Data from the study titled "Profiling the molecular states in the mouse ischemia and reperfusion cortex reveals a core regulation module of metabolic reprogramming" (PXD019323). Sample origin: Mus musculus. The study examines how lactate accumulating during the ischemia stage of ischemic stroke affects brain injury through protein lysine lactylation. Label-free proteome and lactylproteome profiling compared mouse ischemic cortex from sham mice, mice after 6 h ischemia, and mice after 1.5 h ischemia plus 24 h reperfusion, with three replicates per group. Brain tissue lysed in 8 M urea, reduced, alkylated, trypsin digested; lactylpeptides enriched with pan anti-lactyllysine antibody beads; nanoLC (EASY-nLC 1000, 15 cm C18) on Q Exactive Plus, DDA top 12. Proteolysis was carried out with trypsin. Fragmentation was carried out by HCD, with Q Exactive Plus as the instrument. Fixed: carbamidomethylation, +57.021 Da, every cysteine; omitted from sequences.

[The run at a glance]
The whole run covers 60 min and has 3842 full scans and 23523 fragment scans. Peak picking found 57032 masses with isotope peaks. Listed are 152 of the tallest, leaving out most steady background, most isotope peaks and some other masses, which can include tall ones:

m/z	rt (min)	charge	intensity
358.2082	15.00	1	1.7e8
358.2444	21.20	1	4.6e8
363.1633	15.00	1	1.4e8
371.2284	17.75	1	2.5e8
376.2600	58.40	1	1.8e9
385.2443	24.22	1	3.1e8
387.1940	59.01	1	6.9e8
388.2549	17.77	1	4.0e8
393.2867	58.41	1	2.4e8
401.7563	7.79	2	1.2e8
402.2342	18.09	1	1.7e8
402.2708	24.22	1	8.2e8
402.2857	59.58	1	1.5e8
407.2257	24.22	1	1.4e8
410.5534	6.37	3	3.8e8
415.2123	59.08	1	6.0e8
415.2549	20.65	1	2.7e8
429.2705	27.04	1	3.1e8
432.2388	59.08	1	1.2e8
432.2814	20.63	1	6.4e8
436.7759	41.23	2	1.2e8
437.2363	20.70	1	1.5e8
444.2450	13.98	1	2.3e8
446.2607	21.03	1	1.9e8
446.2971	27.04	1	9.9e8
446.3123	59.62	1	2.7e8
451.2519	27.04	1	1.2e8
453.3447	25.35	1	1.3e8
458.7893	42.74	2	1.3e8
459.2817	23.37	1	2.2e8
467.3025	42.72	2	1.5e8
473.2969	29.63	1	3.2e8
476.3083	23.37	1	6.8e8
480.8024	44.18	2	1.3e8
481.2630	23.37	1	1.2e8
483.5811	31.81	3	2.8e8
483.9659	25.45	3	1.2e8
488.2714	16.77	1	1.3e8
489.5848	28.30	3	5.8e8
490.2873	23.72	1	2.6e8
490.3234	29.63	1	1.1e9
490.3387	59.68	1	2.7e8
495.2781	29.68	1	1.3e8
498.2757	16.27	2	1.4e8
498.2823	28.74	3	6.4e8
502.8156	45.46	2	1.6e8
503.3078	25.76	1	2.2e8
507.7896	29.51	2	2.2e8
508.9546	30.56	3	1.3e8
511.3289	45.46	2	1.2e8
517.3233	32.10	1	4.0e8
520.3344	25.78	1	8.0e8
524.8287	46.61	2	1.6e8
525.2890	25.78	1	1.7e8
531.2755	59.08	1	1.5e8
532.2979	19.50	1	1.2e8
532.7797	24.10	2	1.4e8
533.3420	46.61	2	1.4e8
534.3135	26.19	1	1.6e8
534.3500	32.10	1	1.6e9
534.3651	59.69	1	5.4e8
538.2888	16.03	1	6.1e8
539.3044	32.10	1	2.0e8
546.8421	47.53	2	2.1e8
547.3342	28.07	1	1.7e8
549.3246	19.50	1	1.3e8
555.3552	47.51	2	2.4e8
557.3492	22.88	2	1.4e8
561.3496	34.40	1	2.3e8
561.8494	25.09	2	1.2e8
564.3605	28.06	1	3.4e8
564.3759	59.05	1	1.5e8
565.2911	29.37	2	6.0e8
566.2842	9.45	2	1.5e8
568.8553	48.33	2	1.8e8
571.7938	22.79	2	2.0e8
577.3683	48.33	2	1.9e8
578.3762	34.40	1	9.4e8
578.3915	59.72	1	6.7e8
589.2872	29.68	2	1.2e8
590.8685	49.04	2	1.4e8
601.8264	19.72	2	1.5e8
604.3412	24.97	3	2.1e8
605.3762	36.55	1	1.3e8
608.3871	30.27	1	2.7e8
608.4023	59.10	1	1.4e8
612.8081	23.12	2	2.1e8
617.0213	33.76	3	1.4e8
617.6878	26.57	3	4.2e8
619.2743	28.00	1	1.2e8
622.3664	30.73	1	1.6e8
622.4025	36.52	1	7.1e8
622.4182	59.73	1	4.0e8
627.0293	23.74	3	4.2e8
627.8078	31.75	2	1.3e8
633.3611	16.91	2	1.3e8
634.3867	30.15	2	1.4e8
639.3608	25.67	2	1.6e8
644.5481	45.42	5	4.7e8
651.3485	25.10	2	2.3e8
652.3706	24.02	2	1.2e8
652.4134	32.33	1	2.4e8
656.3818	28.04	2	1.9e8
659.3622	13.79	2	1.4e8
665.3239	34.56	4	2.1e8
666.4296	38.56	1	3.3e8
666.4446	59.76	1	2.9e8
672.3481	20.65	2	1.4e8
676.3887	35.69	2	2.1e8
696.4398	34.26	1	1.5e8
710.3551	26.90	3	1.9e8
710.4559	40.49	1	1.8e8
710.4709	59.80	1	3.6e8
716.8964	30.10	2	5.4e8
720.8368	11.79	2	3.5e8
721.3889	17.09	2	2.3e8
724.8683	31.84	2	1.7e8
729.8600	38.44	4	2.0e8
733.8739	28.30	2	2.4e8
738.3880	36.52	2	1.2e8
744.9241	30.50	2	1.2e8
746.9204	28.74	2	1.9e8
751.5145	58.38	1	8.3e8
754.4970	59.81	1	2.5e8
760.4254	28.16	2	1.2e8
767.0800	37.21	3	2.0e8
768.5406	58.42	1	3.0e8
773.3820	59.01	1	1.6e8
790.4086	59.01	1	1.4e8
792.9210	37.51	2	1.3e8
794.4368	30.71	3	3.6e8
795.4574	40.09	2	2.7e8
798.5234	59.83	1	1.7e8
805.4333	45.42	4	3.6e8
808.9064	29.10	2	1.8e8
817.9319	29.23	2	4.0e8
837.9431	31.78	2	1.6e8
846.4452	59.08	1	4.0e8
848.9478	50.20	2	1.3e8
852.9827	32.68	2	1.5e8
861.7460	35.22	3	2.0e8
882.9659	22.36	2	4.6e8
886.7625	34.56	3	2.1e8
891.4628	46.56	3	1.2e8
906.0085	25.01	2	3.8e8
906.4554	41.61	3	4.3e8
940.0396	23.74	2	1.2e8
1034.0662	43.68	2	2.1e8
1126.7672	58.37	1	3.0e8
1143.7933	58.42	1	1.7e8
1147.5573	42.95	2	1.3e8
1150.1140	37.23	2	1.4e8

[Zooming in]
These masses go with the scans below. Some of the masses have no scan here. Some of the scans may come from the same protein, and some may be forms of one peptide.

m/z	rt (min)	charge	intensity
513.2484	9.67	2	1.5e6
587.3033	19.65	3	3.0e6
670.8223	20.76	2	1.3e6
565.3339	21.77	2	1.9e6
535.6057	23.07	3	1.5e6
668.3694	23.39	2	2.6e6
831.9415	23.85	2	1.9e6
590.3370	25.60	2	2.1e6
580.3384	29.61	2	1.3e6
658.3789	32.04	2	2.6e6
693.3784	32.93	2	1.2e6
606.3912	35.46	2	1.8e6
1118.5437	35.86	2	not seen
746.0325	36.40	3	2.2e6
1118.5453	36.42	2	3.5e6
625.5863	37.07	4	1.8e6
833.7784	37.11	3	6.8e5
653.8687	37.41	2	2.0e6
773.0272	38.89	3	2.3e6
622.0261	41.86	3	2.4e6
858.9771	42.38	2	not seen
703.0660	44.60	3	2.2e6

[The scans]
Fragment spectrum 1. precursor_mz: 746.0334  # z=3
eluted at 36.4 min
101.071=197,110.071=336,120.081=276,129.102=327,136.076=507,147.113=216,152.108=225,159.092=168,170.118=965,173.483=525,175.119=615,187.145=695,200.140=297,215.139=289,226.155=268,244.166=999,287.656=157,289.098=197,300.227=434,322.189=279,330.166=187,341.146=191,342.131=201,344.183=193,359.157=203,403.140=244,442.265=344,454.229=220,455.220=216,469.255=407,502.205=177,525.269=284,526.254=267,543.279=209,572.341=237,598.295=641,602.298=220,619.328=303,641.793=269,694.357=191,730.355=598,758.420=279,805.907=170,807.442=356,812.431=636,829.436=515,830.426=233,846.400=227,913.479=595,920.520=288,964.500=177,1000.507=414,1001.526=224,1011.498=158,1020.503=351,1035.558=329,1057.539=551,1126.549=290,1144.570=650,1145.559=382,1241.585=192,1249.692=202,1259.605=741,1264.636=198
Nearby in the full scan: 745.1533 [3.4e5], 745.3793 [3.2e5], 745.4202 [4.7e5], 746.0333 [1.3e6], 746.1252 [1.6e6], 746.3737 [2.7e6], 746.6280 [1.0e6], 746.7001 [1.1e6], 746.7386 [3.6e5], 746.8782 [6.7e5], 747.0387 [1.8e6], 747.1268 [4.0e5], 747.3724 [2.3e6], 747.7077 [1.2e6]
Proposed peptide: QTEIAYGTLDSGSTK(hib)EFFR
Estimated confidence: 0.90
Fragment ions: a1 101.071, immonium F 120.081, immonium Y 136.076, y1 175.119, internal-TL-CO 187.145, internal-TL 215.139, y2 322.189, internal-TLD 330.166, b3-H2O 341.146, b3-NH3 342.131, internal-K(hib)E 344.183, b3 359.157, b4-H2O 454.229, b4-NH3 455.220, y3 469.255, b5-H2O 525.269, b5-NH3 526.254, b5 543.279, y4 598.295, y5 812.431, b8-H2O 846.400, y6 913.479, y7 1000.507, y8 1057.539, y9-H2O 1126.549, y9 1144.570, y10-H2O 1241.585, y10 1259.605

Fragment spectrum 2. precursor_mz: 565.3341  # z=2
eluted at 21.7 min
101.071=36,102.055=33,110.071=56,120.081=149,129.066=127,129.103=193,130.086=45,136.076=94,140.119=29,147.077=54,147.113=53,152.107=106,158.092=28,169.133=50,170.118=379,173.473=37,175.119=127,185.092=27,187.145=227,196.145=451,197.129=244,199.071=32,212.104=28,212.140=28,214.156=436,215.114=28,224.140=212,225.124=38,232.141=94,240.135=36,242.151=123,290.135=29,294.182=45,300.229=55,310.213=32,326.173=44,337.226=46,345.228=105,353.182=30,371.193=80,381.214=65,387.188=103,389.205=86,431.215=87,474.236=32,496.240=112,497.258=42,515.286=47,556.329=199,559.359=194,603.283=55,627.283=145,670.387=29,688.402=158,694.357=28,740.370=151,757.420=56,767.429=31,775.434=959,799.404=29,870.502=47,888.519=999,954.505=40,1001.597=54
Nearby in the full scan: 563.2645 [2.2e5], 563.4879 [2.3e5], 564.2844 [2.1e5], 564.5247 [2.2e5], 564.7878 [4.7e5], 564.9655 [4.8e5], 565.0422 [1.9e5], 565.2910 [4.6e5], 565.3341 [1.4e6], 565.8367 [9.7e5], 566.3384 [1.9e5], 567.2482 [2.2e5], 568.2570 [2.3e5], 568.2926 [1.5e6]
Proposed peptide: QIISEK(hib)LGR
Estimated confidence: 0.90
Fragment ions: a1 101.071, immonium E 102.055, y1-NH3 158.092, y1 175.119, a2 214.156, y2-NH3 215.114, b2-H2O 224.140, b2-NH3 225.124, y2 232.141, b2 242.151, b3-H2O 337.226, y3 345.228, internal-SEK(hib) 431.215, prec-H2O++ 556.329, y4 559.359, y5-H2O 670.387, y5 688.402, y6-H2O 757.420, b6-H2O 767.429, y6 775.434, y7-H2O 870.502, y7 888.519, y8 1001.597

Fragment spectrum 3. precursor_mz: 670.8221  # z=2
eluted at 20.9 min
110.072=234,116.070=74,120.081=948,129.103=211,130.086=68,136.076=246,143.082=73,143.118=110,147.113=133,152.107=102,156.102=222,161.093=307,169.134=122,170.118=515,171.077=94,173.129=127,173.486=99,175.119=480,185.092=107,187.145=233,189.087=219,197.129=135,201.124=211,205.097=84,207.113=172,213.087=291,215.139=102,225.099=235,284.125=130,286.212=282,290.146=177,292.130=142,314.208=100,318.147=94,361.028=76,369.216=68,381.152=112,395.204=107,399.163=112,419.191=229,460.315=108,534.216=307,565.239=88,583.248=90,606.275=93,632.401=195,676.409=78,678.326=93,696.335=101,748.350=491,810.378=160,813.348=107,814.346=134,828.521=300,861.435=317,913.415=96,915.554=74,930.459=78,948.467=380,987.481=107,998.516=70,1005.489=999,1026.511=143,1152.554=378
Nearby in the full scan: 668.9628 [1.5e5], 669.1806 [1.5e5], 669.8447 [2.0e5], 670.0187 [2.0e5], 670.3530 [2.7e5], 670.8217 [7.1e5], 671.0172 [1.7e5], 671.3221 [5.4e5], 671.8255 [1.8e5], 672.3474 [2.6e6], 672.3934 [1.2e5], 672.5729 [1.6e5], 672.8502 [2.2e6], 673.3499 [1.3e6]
Proposed peptide: TSFGSLK(hib)DEDR
Estimated confidence: 0.90
Fragment ions: immonium F 120.081, a2 161.093, b2-H2O 171.077, internal-SL-CO 173.129, y1 175.119, b2 189.087, internal-SL 201.124, internal-FG 205.097, y2 290.146, internal-SFG 292.130, b3-H2O 318.147, y3 419.191, y4 534.216, y5 748.350, y6 861.435, y7-H2O 930.459, y7 948.467, y8-H2O 987.481, y8 1005.489, y9 1152.554

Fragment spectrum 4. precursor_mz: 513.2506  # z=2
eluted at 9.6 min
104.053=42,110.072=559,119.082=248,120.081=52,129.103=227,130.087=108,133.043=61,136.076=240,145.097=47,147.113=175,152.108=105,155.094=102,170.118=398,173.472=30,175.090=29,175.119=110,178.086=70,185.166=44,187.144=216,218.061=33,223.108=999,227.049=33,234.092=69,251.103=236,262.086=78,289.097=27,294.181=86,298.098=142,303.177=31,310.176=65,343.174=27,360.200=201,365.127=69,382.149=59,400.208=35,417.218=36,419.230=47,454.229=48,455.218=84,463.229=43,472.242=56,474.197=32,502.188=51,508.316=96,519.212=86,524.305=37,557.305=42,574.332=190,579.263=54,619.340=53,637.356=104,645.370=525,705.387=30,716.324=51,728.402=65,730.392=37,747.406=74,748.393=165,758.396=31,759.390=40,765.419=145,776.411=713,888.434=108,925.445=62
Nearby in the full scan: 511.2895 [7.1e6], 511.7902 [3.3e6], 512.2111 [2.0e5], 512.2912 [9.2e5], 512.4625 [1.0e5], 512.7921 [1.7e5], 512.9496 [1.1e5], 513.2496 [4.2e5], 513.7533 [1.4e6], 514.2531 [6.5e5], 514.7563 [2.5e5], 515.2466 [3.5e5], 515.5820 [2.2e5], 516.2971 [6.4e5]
Proposed peptide: HCGFK(hib)YK
Estimated confidence: 0.70
Other possibilities: other, 0.30
Fragment ions: immonium H 110.072, immonium F 120.081, y1-H2O 129.103, y1-NH3 130.087, immonium C(cam) 133.043, immonium Y 136.076, y1 147.113, b2 298.098, y2 310.176, internal-CGF 365.127, internal-GFK(hib) 419.230, b4 502.188, y3 524.305, internal-CGFK(hib) 579.263, b5 716.324, y5 728.402, y6 888.434

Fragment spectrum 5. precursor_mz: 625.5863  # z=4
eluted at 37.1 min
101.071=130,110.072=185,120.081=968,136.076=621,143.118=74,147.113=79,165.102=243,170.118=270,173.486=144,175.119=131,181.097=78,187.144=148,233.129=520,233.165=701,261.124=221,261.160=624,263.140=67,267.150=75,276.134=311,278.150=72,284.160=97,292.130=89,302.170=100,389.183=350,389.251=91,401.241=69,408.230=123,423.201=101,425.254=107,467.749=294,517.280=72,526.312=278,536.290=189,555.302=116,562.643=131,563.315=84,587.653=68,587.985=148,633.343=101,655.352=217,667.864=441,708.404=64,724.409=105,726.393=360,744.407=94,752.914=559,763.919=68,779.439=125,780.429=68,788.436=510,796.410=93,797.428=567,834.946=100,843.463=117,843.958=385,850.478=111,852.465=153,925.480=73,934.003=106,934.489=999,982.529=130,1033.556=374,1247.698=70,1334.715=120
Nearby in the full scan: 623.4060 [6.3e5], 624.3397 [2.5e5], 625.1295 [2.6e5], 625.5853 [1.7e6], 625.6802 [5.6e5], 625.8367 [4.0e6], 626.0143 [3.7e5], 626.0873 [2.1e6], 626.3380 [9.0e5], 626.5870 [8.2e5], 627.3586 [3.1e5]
Proposed peptide: LFFQPYQAGLSK(hib)VHAAEHTLR
Estimated confidence: 0.90
Fragment ions: immonium Q 101.071, immonium H 110.072, immonium F 120.081, immonium Y 136.076, y1 175.119, internal-PY-CO 233.129, a2 233.165, internal-PY 261.124, b2 261.160, internal-FQ 276.134, internal-SK(hib)-H2O 284.160, internal-YQ 292.130, internal-SK(hib) 302.170, internal-QPY 389.183, y3 389.251, internal-SK(hib)V 401.241, b3 408.230, internal-FFQ 423.201, y8++ 467.749, y9++ 517.280, y4 526.312, b4 536.290, b5 633.343, y5 655.352, y11++ 667.864, y12++ 724.409, y6 726.393, y13-NH3++ 744.407, y13++ 752.914, y14-H2O++ 779.439, y14++ 788.436, b6 796.410, y7 797.428, y15-H2O++ 843.463, y15-NH3++ 843.958, y15++ 852.465, y16-NH3++ 925.480, y16++ 934.003, y8 934.489, y17++ 982.529, y9 1033.556, y10 1247.698, y11 1334.715

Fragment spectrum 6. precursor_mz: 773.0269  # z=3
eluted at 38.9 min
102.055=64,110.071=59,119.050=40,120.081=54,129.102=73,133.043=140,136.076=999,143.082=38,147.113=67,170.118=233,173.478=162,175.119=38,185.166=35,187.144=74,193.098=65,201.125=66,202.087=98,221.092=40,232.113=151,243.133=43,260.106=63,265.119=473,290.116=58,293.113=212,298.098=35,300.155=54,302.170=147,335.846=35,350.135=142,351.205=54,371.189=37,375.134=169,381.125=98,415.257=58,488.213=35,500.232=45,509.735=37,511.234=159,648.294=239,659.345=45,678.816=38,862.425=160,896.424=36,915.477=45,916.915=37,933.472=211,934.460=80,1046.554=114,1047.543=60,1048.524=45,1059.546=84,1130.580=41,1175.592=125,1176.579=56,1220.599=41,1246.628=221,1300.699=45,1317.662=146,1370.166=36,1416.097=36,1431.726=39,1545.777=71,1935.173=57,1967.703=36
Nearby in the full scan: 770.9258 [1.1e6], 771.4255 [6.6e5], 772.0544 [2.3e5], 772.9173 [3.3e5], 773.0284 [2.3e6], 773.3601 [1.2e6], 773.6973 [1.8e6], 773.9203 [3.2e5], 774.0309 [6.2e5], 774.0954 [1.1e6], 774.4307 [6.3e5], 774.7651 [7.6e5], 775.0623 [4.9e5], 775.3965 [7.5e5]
Proposed peptide: YEGYCVDLAAEIAK(hib)HCGFK
Estimated confidence: 0.90
Fragment ions: immonium E 102.055, immonium H 110.071, immonium F 120.081, y1-H2O 129.102, immonium C(cam) 133.043, immonium Y 136.076, internal-AA 143.082, y1 147.113, internal-GY-CO 193.098, internal-GY 221.092, internal-CV-CO 232.113, internal-EI 243.133, internal-CV 260.106, a2 265.119, b2 293.113, internal-HC 298.098, internal-DLA 300.155, b3 350.135, y3 351.205, internal-CVD 375.134, internal-GYC 381.125, y4 511.234, y5 648.294, y11++ 659.345, y6 862.425, y7 933.472, y8 1046.554, y9 1175.592, y10 1246.628, y11 1317.662, y13 1545.777

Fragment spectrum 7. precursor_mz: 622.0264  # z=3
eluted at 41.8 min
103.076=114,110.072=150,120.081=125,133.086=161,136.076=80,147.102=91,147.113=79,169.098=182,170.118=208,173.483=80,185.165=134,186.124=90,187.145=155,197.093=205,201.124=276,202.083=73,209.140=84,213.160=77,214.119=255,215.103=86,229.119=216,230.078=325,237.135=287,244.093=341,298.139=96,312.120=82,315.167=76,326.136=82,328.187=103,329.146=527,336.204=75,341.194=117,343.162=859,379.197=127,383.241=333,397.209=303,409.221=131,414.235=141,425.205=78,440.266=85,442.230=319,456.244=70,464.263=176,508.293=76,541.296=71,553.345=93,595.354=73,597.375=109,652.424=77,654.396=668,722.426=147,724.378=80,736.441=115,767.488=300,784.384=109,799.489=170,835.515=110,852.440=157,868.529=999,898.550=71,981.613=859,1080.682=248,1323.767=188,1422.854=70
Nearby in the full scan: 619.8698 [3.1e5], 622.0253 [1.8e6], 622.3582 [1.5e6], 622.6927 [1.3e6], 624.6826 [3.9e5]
Proposed peptide: VNDIVDQVITIGK(hib)HVK
Estimated confidence: 0.90
Fragment ions: immonium H 110.072, y1 147.113, internal-IV-CO 185.165, a2 186.124, b2-NH3 197.093, internal-DI-CO 201.124, internal-ND-CO 202.083, internal-HV-CO 209.140, internal-IV 213.160, b2 214.119, internal-VD 215.103, internal-DI 229.119, internal-ND 230.078, internal-HV 237.135, internal-DQ 244.093, b3-NH3 312.120, internal-DIV 328.187, b3 329.146, internal-NDI 343.162, y3 383.241, internal-GK(hib)H 409.221, a4 414.235, b4-NH3 425.205, b4 442.230, internal-IVDQ 456.244, internal-GK(hib)HV 508.293, b5 541.296, y4 597.375, y5 654.396, b7 784.384, y7 868.529, y8 981.613, y9 1080.682, y11 1323.767

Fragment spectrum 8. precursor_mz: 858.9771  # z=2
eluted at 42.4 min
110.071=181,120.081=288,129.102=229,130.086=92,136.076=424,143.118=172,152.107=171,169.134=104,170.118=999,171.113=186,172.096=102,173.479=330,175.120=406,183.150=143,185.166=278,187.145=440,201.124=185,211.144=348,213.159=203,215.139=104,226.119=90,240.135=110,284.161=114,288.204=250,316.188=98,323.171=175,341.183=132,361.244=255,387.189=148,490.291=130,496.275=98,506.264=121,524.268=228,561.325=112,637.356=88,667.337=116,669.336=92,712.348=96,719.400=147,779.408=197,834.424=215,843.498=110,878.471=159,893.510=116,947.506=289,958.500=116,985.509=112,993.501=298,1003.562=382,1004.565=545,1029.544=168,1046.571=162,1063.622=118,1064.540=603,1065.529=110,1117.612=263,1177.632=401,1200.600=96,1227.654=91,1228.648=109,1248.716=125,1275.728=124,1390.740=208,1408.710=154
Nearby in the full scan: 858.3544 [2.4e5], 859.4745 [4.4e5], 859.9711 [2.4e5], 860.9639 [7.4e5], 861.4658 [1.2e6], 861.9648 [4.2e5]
Proposed peptide: GLSTLQAVLDSAAEK(hib)K
Estimated confidence: 0.90
Fragment ions: y1-H2O 129.102, y1-NH3 130.086, a2 143.118, b2 171.113, b3-H2O 240.135, b4-H2O 341.183, y2 361.244, y3 490.291, y4 561.325, y6 719.400, y7 834.424, y8 947.506, y9-NH3 1029.544, y9 1046.571, y10 1117.612, b13 1227.654, y11-NH3 1228.648

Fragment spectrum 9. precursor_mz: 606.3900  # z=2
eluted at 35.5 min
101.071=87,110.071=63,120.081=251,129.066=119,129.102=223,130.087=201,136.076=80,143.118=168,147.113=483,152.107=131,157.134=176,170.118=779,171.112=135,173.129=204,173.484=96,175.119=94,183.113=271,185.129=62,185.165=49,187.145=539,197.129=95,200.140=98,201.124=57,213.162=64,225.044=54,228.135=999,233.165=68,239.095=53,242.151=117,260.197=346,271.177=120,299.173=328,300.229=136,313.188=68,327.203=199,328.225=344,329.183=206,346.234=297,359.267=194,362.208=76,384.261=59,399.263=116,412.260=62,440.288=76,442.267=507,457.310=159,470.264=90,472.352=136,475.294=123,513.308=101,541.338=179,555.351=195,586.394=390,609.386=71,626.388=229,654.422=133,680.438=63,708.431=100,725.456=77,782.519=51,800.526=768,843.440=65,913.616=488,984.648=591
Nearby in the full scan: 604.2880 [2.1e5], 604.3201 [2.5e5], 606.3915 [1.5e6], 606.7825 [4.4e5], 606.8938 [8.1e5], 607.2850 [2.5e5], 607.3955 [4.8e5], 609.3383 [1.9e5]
Proposed peptide: GAVALK(hib)NLVIK
Estimated confidence: 0.90
Fragment ions: a2 101.071, b2 129.066, y1-H2O 129.102, y1-NH3 130.087, internal-AV-CO 143.118, y1 147.113, internal-AL-CO 157.134, internal-AV 171.112, internal-AL 185.129, internal-LV-CO 185.165, a3 200.140, internal-LV 213.162, b3 228.135, internal-AVA 242.151, y2 260.197, a4 271.177, b4 299.173, internal-LK(hib)-CO 300.229, internal-NLV 327.203, internal-LK(hib) 328.225, internal-K(hib)N 329.183, y3 359.267, b7-NH3++ 362.208, a5 384.261, internal-ALK(hib) 399.263, b5 412.260, internal-NLVI 440.288, internal-LK(hib)N 442.267, y7++ 457.310, y4 472.352, internal-ALK(hib)N 513.308, internal-K(hib)NLV 541.338, internal-LK(hib)NL 555.351, y5 586.394, b6 626.388, y6 800.526, y7 913.616, y8 984.648

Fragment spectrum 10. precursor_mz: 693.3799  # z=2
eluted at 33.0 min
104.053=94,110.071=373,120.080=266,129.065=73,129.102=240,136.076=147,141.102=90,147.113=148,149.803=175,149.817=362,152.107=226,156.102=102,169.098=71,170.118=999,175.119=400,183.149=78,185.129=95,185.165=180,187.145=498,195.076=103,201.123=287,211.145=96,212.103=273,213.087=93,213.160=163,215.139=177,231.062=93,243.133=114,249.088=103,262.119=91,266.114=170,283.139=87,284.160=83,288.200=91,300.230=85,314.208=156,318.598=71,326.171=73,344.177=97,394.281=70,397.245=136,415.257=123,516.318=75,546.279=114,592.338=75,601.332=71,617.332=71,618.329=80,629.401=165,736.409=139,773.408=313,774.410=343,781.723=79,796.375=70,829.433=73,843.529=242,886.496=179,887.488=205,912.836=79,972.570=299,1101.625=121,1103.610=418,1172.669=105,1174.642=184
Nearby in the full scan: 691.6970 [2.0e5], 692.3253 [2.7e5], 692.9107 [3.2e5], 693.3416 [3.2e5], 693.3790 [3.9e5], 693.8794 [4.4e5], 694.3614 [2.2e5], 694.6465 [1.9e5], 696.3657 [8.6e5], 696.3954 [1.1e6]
Proposed peptide: NPAMEK(hib)LELVR
Estimated confidence: 0.90
Fragment ions: immonium M 104.053, y1 175.119, b2-NH3 195.076, b2 212.103, b3-NH3 266.114, b3 283.139, y4 516.318, y5 629.401, y6 843.529, y7 972.570, y8 1103.610, y9 1174.642

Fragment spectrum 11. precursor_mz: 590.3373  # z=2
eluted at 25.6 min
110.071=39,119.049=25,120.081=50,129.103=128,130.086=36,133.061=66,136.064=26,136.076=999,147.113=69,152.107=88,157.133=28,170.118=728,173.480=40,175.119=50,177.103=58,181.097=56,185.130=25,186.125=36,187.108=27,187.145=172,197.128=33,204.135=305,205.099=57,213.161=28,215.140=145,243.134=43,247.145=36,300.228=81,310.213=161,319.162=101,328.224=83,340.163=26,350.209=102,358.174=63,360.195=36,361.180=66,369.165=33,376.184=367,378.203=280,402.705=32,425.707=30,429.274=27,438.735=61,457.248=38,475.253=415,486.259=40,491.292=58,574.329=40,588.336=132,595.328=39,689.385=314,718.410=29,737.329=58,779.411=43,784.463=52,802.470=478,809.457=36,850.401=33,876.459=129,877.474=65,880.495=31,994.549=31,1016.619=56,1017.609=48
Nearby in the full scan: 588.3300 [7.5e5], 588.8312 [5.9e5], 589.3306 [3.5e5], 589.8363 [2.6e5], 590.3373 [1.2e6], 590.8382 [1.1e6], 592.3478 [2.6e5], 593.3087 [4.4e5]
Proposed peptide: YK(hib)LTIVGDGK
Estimated confidence: 0.90
Fragment ions: y1-H2O 129.103, y1-NH3 130.086, immonium Y 136.076, y1 147.113, y2-H2O 186.125, y2-NH3 187.108, internal-LT-CO 187.145, internal-LT-H2O 197.128, y2 204.135, internal-IV 213.161, internal-LT 215.140, internal-K(hib)L-CO 300.228, y3 319.162, internal-K(hib)L 328.224, a2 350.209, y4-H2O 358.174, b2-H2O 360.195, b2-NH3 361.180, y4 376.184, b2 378.203, internal-K(hib)LT 429.274, y5 475.253, b3 491.292, b4-H2O 574.329, y6 588.336, y7 689.385, y8-H2O 784.463, y8 802.470

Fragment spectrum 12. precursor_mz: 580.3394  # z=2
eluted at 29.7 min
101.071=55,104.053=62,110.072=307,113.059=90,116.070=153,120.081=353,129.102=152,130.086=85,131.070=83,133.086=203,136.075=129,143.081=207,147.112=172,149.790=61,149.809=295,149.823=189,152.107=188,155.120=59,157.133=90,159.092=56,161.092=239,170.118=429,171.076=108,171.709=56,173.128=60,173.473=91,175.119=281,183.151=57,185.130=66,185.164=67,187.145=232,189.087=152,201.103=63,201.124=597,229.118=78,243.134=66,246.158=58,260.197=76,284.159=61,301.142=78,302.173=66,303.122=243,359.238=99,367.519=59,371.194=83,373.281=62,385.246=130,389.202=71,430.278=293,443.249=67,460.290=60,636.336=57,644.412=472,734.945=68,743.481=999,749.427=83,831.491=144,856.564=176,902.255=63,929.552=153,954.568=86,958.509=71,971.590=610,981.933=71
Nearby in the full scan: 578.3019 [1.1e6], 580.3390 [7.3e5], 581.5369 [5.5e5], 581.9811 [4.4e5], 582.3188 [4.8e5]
Proposed peptide: STDIVK(hib)AIAR
Estimated confidence: 0.90
Fragment ions: a2 161.092, b2-H2O 171.076, y1 175.119, b2 189.087, y2 246.158, y3 359.238, internal-VK(hib)A 385.246, y4 430.278, y5 644.412, y6 743.481, y7 856.564, y8-NH3 954.568, y8 971.590

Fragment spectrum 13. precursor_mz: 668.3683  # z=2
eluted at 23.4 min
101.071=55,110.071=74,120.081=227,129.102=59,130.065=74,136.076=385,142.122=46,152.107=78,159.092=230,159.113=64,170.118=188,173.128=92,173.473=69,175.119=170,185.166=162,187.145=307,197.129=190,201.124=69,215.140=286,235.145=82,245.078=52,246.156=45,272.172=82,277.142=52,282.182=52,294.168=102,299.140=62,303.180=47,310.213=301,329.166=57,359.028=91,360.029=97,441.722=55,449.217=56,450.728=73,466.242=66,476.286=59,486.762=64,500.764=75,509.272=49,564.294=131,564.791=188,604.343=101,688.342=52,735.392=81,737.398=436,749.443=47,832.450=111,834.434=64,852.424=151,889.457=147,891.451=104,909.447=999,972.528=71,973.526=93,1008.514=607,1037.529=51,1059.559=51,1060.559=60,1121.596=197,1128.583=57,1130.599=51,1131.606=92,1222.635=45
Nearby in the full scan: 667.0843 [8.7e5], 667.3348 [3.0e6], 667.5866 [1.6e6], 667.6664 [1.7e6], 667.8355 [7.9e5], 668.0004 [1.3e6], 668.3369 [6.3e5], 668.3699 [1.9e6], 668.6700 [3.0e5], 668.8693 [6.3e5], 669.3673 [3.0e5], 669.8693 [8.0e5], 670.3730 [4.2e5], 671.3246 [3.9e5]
Proposed peptide: LTIVGDGK(hib)YGAR
Estimated confidence: 0.90
Fragment ions: immonium Y 136.076, y1 175.119, a2 187.145, b2-H2O 197.129, b2 215.140, y2 246.156, y3 303.180, b3-H2O 310.213, y4-NH3 449.217, y4 466.242, y6 737.398, y7 852.424, y8 909.447, y9 1008.514, y10 1121.596, y11 1222.635

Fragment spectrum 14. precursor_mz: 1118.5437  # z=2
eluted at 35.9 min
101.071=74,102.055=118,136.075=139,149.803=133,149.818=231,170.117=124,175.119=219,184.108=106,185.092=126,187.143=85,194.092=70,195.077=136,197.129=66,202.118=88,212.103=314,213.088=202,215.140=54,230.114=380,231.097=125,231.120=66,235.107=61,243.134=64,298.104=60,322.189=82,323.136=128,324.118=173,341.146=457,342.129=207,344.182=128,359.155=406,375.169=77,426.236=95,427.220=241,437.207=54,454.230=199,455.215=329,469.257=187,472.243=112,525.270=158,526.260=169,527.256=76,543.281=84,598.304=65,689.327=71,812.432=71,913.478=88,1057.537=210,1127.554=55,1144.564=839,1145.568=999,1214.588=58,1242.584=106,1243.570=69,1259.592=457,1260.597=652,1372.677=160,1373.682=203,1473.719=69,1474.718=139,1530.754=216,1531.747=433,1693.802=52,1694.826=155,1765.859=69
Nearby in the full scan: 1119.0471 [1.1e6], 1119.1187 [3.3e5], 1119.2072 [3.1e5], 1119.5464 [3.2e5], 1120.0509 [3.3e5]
Same neutral mass as scan 1, in a different charge state. Recurring here: that scan's y2, y3, y4, y5, y6, y8, y9 and y10.
Proposed peptide: QTEIAYGTLDSGSTK(hib)EFFR
Estimated confidence: 0.90
Fragment ions: a1 101.071, immonium E 102.055, immonium Y 136.075, y1 175.119, internal-TL-CO 187.143, internal-TL-H2O 197.129, a2 202.118, b2-H2O 212.103, b2-NH3 213.088, internal-TL 215.140, b2 230.114, internal-TE 231.097, internal-AY 235.107, internal-EI 243.134, y2 322.189, b3-H2O 341.146, b3-NH3 342.129, internal-K(hib)E 344.182, b3 359.155, b4-H2O 454.230, b4-NH3 455.215, y3 469.257, b4 472.243, b5-H2O 525.270, b5-NH3 526.260, b5 543.281, y4 598.304, b6-NH3 689.327, y5 812.432, y6 913.478, y8 1057.537, y9-NH3 1127.554, y9 1144.564, y9 iso1 1145.568, y10-NH3 1242.584, y10 1259.592, y10 iso1 1260.597, y11 1372.677, y11 iso1 1373.682, y12 1473.719, y13 1530.754, y14 1693.802

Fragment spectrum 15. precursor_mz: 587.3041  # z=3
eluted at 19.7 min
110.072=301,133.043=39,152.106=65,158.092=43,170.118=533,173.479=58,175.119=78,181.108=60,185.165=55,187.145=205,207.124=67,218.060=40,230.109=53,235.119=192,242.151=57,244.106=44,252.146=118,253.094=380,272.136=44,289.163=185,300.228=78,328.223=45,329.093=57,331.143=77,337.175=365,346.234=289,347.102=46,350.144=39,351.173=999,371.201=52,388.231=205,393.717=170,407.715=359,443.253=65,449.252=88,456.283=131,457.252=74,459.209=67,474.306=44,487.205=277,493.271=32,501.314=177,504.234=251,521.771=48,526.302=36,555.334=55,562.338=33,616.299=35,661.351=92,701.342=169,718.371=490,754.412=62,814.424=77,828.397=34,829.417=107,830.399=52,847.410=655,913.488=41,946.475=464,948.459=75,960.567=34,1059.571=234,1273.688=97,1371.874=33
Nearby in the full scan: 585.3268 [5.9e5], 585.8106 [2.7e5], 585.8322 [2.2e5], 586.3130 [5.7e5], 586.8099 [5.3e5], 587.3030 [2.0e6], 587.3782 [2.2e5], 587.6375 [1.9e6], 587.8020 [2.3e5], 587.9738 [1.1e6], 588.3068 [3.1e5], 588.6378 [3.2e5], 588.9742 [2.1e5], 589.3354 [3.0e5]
Proposed peptide: HDPHK(hib)LVEGCLVGGR
Estimated confidence: 0.90
Fragment ions: immonium H 110.072, immonium C(cam) 133.043, y1-NH3 158.092, y1 175.119, internal-PH-CO 207.124, internal-GC 218.060, internal-PH 235.119, b4++ 244.106, b2 253.094, y3-NH3 272.136, y3 289.163, internal-K(hib)L-CO 300.228, internal-K(hib)L 328.223, internal-EGC-H2O 329.093, internal-GCL 331.143, internal-EGC 347.102, b3 350.144, b5++ 351.173, y4-NH3 371.201, y4 388.231, b6++ 407.715, internal-PHK(hib) 449.252, b7++ 457.252, a4 459.209, b4 487.205, y5 501.314, b8++ 521.771, internal-PHK(hib)L 562.338, y6 661.351, b5 701.342, y7 718.371, y13++ 754.412, b6 814.424, y8 847.410, b7 913.488, y9 946.475, y10 1059.571, y11 1273.688

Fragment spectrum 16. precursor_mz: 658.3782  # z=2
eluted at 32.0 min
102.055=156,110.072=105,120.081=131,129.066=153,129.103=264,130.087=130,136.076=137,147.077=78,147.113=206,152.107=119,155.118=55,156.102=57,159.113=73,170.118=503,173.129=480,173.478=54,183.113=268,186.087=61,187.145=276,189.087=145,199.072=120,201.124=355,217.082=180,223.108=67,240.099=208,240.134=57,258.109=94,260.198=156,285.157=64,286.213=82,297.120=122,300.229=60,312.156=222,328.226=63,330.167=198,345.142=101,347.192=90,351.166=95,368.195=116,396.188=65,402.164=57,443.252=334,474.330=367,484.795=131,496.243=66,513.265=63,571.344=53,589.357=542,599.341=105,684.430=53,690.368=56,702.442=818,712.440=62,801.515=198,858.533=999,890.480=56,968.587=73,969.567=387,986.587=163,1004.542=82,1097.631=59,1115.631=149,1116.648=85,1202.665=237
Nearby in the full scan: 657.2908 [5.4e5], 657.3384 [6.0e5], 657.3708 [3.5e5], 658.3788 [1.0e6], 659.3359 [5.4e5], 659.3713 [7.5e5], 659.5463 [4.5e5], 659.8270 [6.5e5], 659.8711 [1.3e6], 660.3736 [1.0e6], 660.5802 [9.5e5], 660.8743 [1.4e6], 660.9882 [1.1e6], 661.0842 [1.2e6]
Proposed peptide: LSEQGVLDK(hib)LK
Estimated confidence: 0.90
Fragment ions: immonium E 102.055, y1-H2O 129.103, y1-NH3 130.087, y1 147.113, a2 173.129, b2-H2O 183.113, internal-QG 186.087, internal-SE-CO 189.087, internal-SE-H2O 199.072, b2 201.124, internal-SE 217.082, internal-EQ-H2O 240.099, internal-EQ 258.109, y2 260.198, internal-QGV 285.157, internal-K(hib)L-CO 300.229, b3-H2O 312.156, internal-K(hib)L 328.226, b3 330.167, internal-SEQ 345.142, internal-SEQG 402.164, internal-LDK(hib) 443.252, y3 474.330, y8-H2O++ 484.795, y4-H2O 571.344, y4 589.357, y5-H2O 684.430, y5 702.442, y6 801.515, y7 858.533, y8-H2O 968.587, y8-NH3 969.567, y8 986.587, y9-H2O 1097.631, y9 1115.631, y10 1202.665

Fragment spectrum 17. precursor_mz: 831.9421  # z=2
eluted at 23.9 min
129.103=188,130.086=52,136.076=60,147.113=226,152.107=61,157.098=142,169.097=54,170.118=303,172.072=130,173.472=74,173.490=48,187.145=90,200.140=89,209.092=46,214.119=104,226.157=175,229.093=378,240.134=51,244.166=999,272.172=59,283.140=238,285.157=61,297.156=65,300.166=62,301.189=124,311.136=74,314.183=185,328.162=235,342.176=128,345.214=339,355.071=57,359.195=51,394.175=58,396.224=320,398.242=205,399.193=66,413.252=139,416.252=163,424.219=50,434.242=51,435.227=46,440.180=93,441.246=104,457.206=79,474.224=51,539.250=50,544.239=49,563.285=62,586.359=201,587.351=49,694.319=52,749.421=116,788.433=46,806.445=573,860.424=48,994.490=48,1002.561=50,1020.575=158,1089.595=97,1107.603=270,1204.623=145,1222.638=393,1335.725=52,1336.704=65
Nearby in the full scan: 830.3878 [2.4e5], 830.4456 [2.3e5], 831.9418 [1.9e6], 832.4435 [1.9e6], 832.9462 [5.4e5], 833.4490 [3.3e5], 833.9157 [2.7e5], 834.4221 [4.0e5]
Proposed peptide: VGGNLDSK(hib)GYGIATPK
Estimated confidence: 0.90
Fragment ions: a2 129.103, y1-NH3 130.086, immonium Y 136.076, y1 147.113, b2 157.098, internal-GN 172.072, b3 214.119, y2-H2O 226.157, internal-GGN 229.093, y2 244.166, internal-GNL 285.157, a4 300.166, b4-NH3 311.136, b4 328.162, internal-GGNL 342.176, y3 345.214, internal-SK(hib)G 359.195, y4-H2O 398.242, a5 413.252, y4 416.252, b5-NH3 424.219, internal-K(hib)GY 435.227, b5 441.246, internal-DSK(hib)G 474.224, b6-NH3 539.250, y6 586.359, y7 749.421, y8-H2O 788.433, y8 806.445, y9-H2O 1002.561, y9 1020.575, y10-H2O 1089.595, y10 1107.603, y11-H2O 1204.623, y11 1222.638, y12 1335.725

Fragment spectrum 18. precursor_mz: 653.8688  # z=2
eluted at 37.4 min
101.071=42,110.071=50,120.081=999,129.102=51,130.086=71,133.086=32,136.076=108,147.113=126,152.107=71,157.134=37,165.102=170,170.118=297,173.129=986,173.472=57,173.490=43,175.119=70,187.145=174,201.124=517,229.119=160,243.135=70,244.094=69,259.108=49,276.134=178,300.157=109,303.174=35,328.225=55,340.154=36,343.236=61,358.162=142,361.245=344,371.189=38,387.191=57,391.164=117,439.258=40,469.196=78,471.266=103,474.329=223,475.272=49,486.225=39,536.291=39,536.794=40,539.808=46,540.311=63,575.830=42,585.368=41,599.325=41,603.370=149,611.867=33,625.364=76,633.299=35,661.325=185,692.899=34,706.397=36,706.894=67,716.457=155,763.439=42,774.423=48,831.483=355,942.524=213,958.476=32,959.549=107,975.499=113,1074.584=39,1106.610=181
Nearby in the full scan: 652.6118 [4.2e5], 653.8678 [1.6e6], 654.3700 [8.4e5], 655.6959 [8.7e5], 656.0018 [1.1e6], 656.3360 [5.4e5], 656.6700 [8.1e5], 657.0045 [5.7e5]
Proposed peptide: SLFQDLELK(hib)K
Estimated confidence: 0.90
Fragment ions: immonium Q 101.071, immonium F 120.081, y1-H2O 129.102, y1-NH3 130.086, y1 147.113, a2 173.129, b2 201.124, internal-DL 229.119, internal-LE 243.135, internal-QD 244.094, internal-FQ 276.134, internal-LK(hib) 328.225, y2-H2O 343.236, internal-DLE 358.162, y2 361.245, internal-FQD 391.164, y7-H2O++ 471.266, y3 474.329, y4 603.370, y5 716.457, y6 831.483, y7-NH3 942.524, y7 959.549, y8 1106.610

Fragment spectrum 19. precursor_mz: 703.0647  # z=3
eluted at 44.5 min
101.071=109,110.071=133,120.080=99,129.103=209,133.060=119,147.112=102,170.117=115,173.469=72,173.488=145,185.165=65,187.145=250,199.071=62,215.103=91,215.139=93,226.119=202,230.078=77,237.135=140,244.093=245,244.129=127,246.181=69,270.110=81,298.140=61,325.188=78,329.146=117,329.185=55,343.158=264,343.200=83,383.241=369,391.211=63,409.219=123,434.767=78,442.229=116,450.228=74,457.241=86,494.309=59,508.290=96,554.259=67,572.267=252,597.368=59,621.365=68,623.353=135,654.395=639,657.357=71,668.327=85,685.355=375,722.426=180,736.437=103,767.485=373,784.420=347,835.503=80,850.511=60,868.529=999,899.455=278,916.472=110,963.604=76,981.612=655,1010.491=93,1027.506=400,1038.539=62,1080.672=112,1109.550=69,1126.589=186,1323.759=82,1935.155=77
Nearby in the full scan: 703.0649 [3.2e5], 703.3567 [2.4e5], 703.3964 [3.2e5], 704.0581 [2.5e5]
Compared with scan 7, this peptide measures about 243.11 Da heavier. Shared peaks include scan 7's y1, y3, y4, y5, y7, y8, y9 and y11. Moved by the same mass: scan 7's b2 to 457.241 (b4 here), b3 to 572.267 (b5 here), b4 to 685.355 (b6 here), b5 to 784.420 (b7 here), b7 to 1027.506 (b9 here).
Proposed peptide: DKVNDIVDQVITIGK(hib)HVK
Estimated confidence: 0.90
Fragment ions: immonium Q 101.071, immonium H 110.071, y1-H2O 129.103, y1 147.112, internal-IT-CO 187.145, internal-VD 215.103, internal-IT 215.139, b2-H2O 226.119, internal-ND 230.078, internal-HV 237.135, internal-DQ 244.093, b2 244.129, y2 246.181, b3-H2O 325.188, internal-VND 329.146, b3 343.200, y3 383.241, internal-GK(hib)H 409.219, y7++ 434.767, internal-VNDI 442.229, b8++ 450.228, b4 457.241, internal-GK(hib)HV 508.290, b5-H2O 554.259, b5 572.267, y4 597.368, y5 654.395, a6 657.357, b6-NH3 668.327, b6 685.355, y6 767.485, b7 784.420, y7-H2O 850.511, y7 868.529, b8 899.455, y8-H2O 963.604, y8 981.612, b9-NH3 1010.491, b9 1027.506, y9 1080.672, b10-NH3 1109.550, b10 1126.589, y11 1323.759

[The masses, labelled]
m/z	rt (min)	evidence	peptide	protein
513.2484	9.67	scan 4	HCGFK(hib)YK (uncertain)	Gria2, if the peptide is right
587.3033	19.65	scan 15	HDPHK(hib)LVEGCLVGGR	Ndufv1
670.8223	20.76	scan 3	TSFGSLK(hib)DEDR	Ndufv1
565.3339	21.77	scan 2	QIISEK(hib)LGR	Arfip1
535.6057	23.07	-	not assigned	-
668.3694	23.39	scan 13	LTIVGDGK(hib)YGAR	Gria2
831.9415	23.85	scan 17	VGGNLDSK(hib)GYGIATPK	Gria2 (or a close relative)
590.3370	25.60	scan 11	YK(hib)LTIVGDGK	Gria2
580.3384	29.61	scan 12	STDIVK(hib)AIAR	Ndufv1
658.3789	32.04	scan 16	LSEQGVLDK(hib)LK	a variant or close relative of Gria2
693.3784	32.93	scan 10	NPAMEK(hib)LELVR	Arfip1
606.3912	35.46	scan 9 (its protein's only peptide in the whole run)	GAVALK(hib)NLVIK	Vps13a (rests on one peptide)
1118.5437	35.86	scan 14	QTEIAYGTLDSGSTK(hib)EFFR	Gria2 (or a close relative)
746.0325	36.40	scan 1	QTEIAYGTLDSGSTK(hib)EFFR	Gria2 (or a close relative)
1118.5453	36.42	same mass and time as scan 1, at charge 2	QTEIAYGTLDSGSTK(hib)EFFR	Gria2 (or a close relative)
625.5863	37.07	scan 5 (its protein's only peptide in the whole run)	LFFQPYQAGLSK(hib)VHAAEHTLR	Uba5 (rests on one peptide)
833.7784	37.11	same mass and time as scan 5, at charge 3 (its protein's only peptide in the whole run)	LFFQPYQAGLSK(hib)VHAAEHTLR	Uba5 (rests on one peptide)
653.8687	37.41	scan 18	SLFQDLELK(hib)K	Gria2
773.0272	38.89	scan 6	YEGYCVDLAAEIAK(hib)HCGFK	Gria2
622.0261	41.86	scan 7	VNDIVDQVITIGK(hib)HVK	Gria2
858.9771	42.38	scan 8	GLSTLQAVLDSAAEK(hib)K	Gria2
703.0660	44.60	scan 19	DKVNDIVDQVITIGK(hib)HVK	Gria2

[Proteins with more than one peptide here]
- Scans 1, 6, 7, 8, 11, 13, 14, 16, 17, 18 and 19: 10 peptides of Glutamate receptor 2 (Gria2, P23819) or of its close relatives. Scan 4 may belong here too.
- Scans 2 and 10: 2 peptides of Arfaptin-1 (Arfip1, G5E8V9). These scans cover residues 119-129 and 141-149 of its 373 residues.
- Scans 3, 12 and 15: 3 peptides of NADH dehydrogenase [ubiquinone] flavoprotein 1, mitochondrial (Ndufv1, Q91YT0). These scans cover residues 30-40, 133-147 and 360-369 of its 464 residues.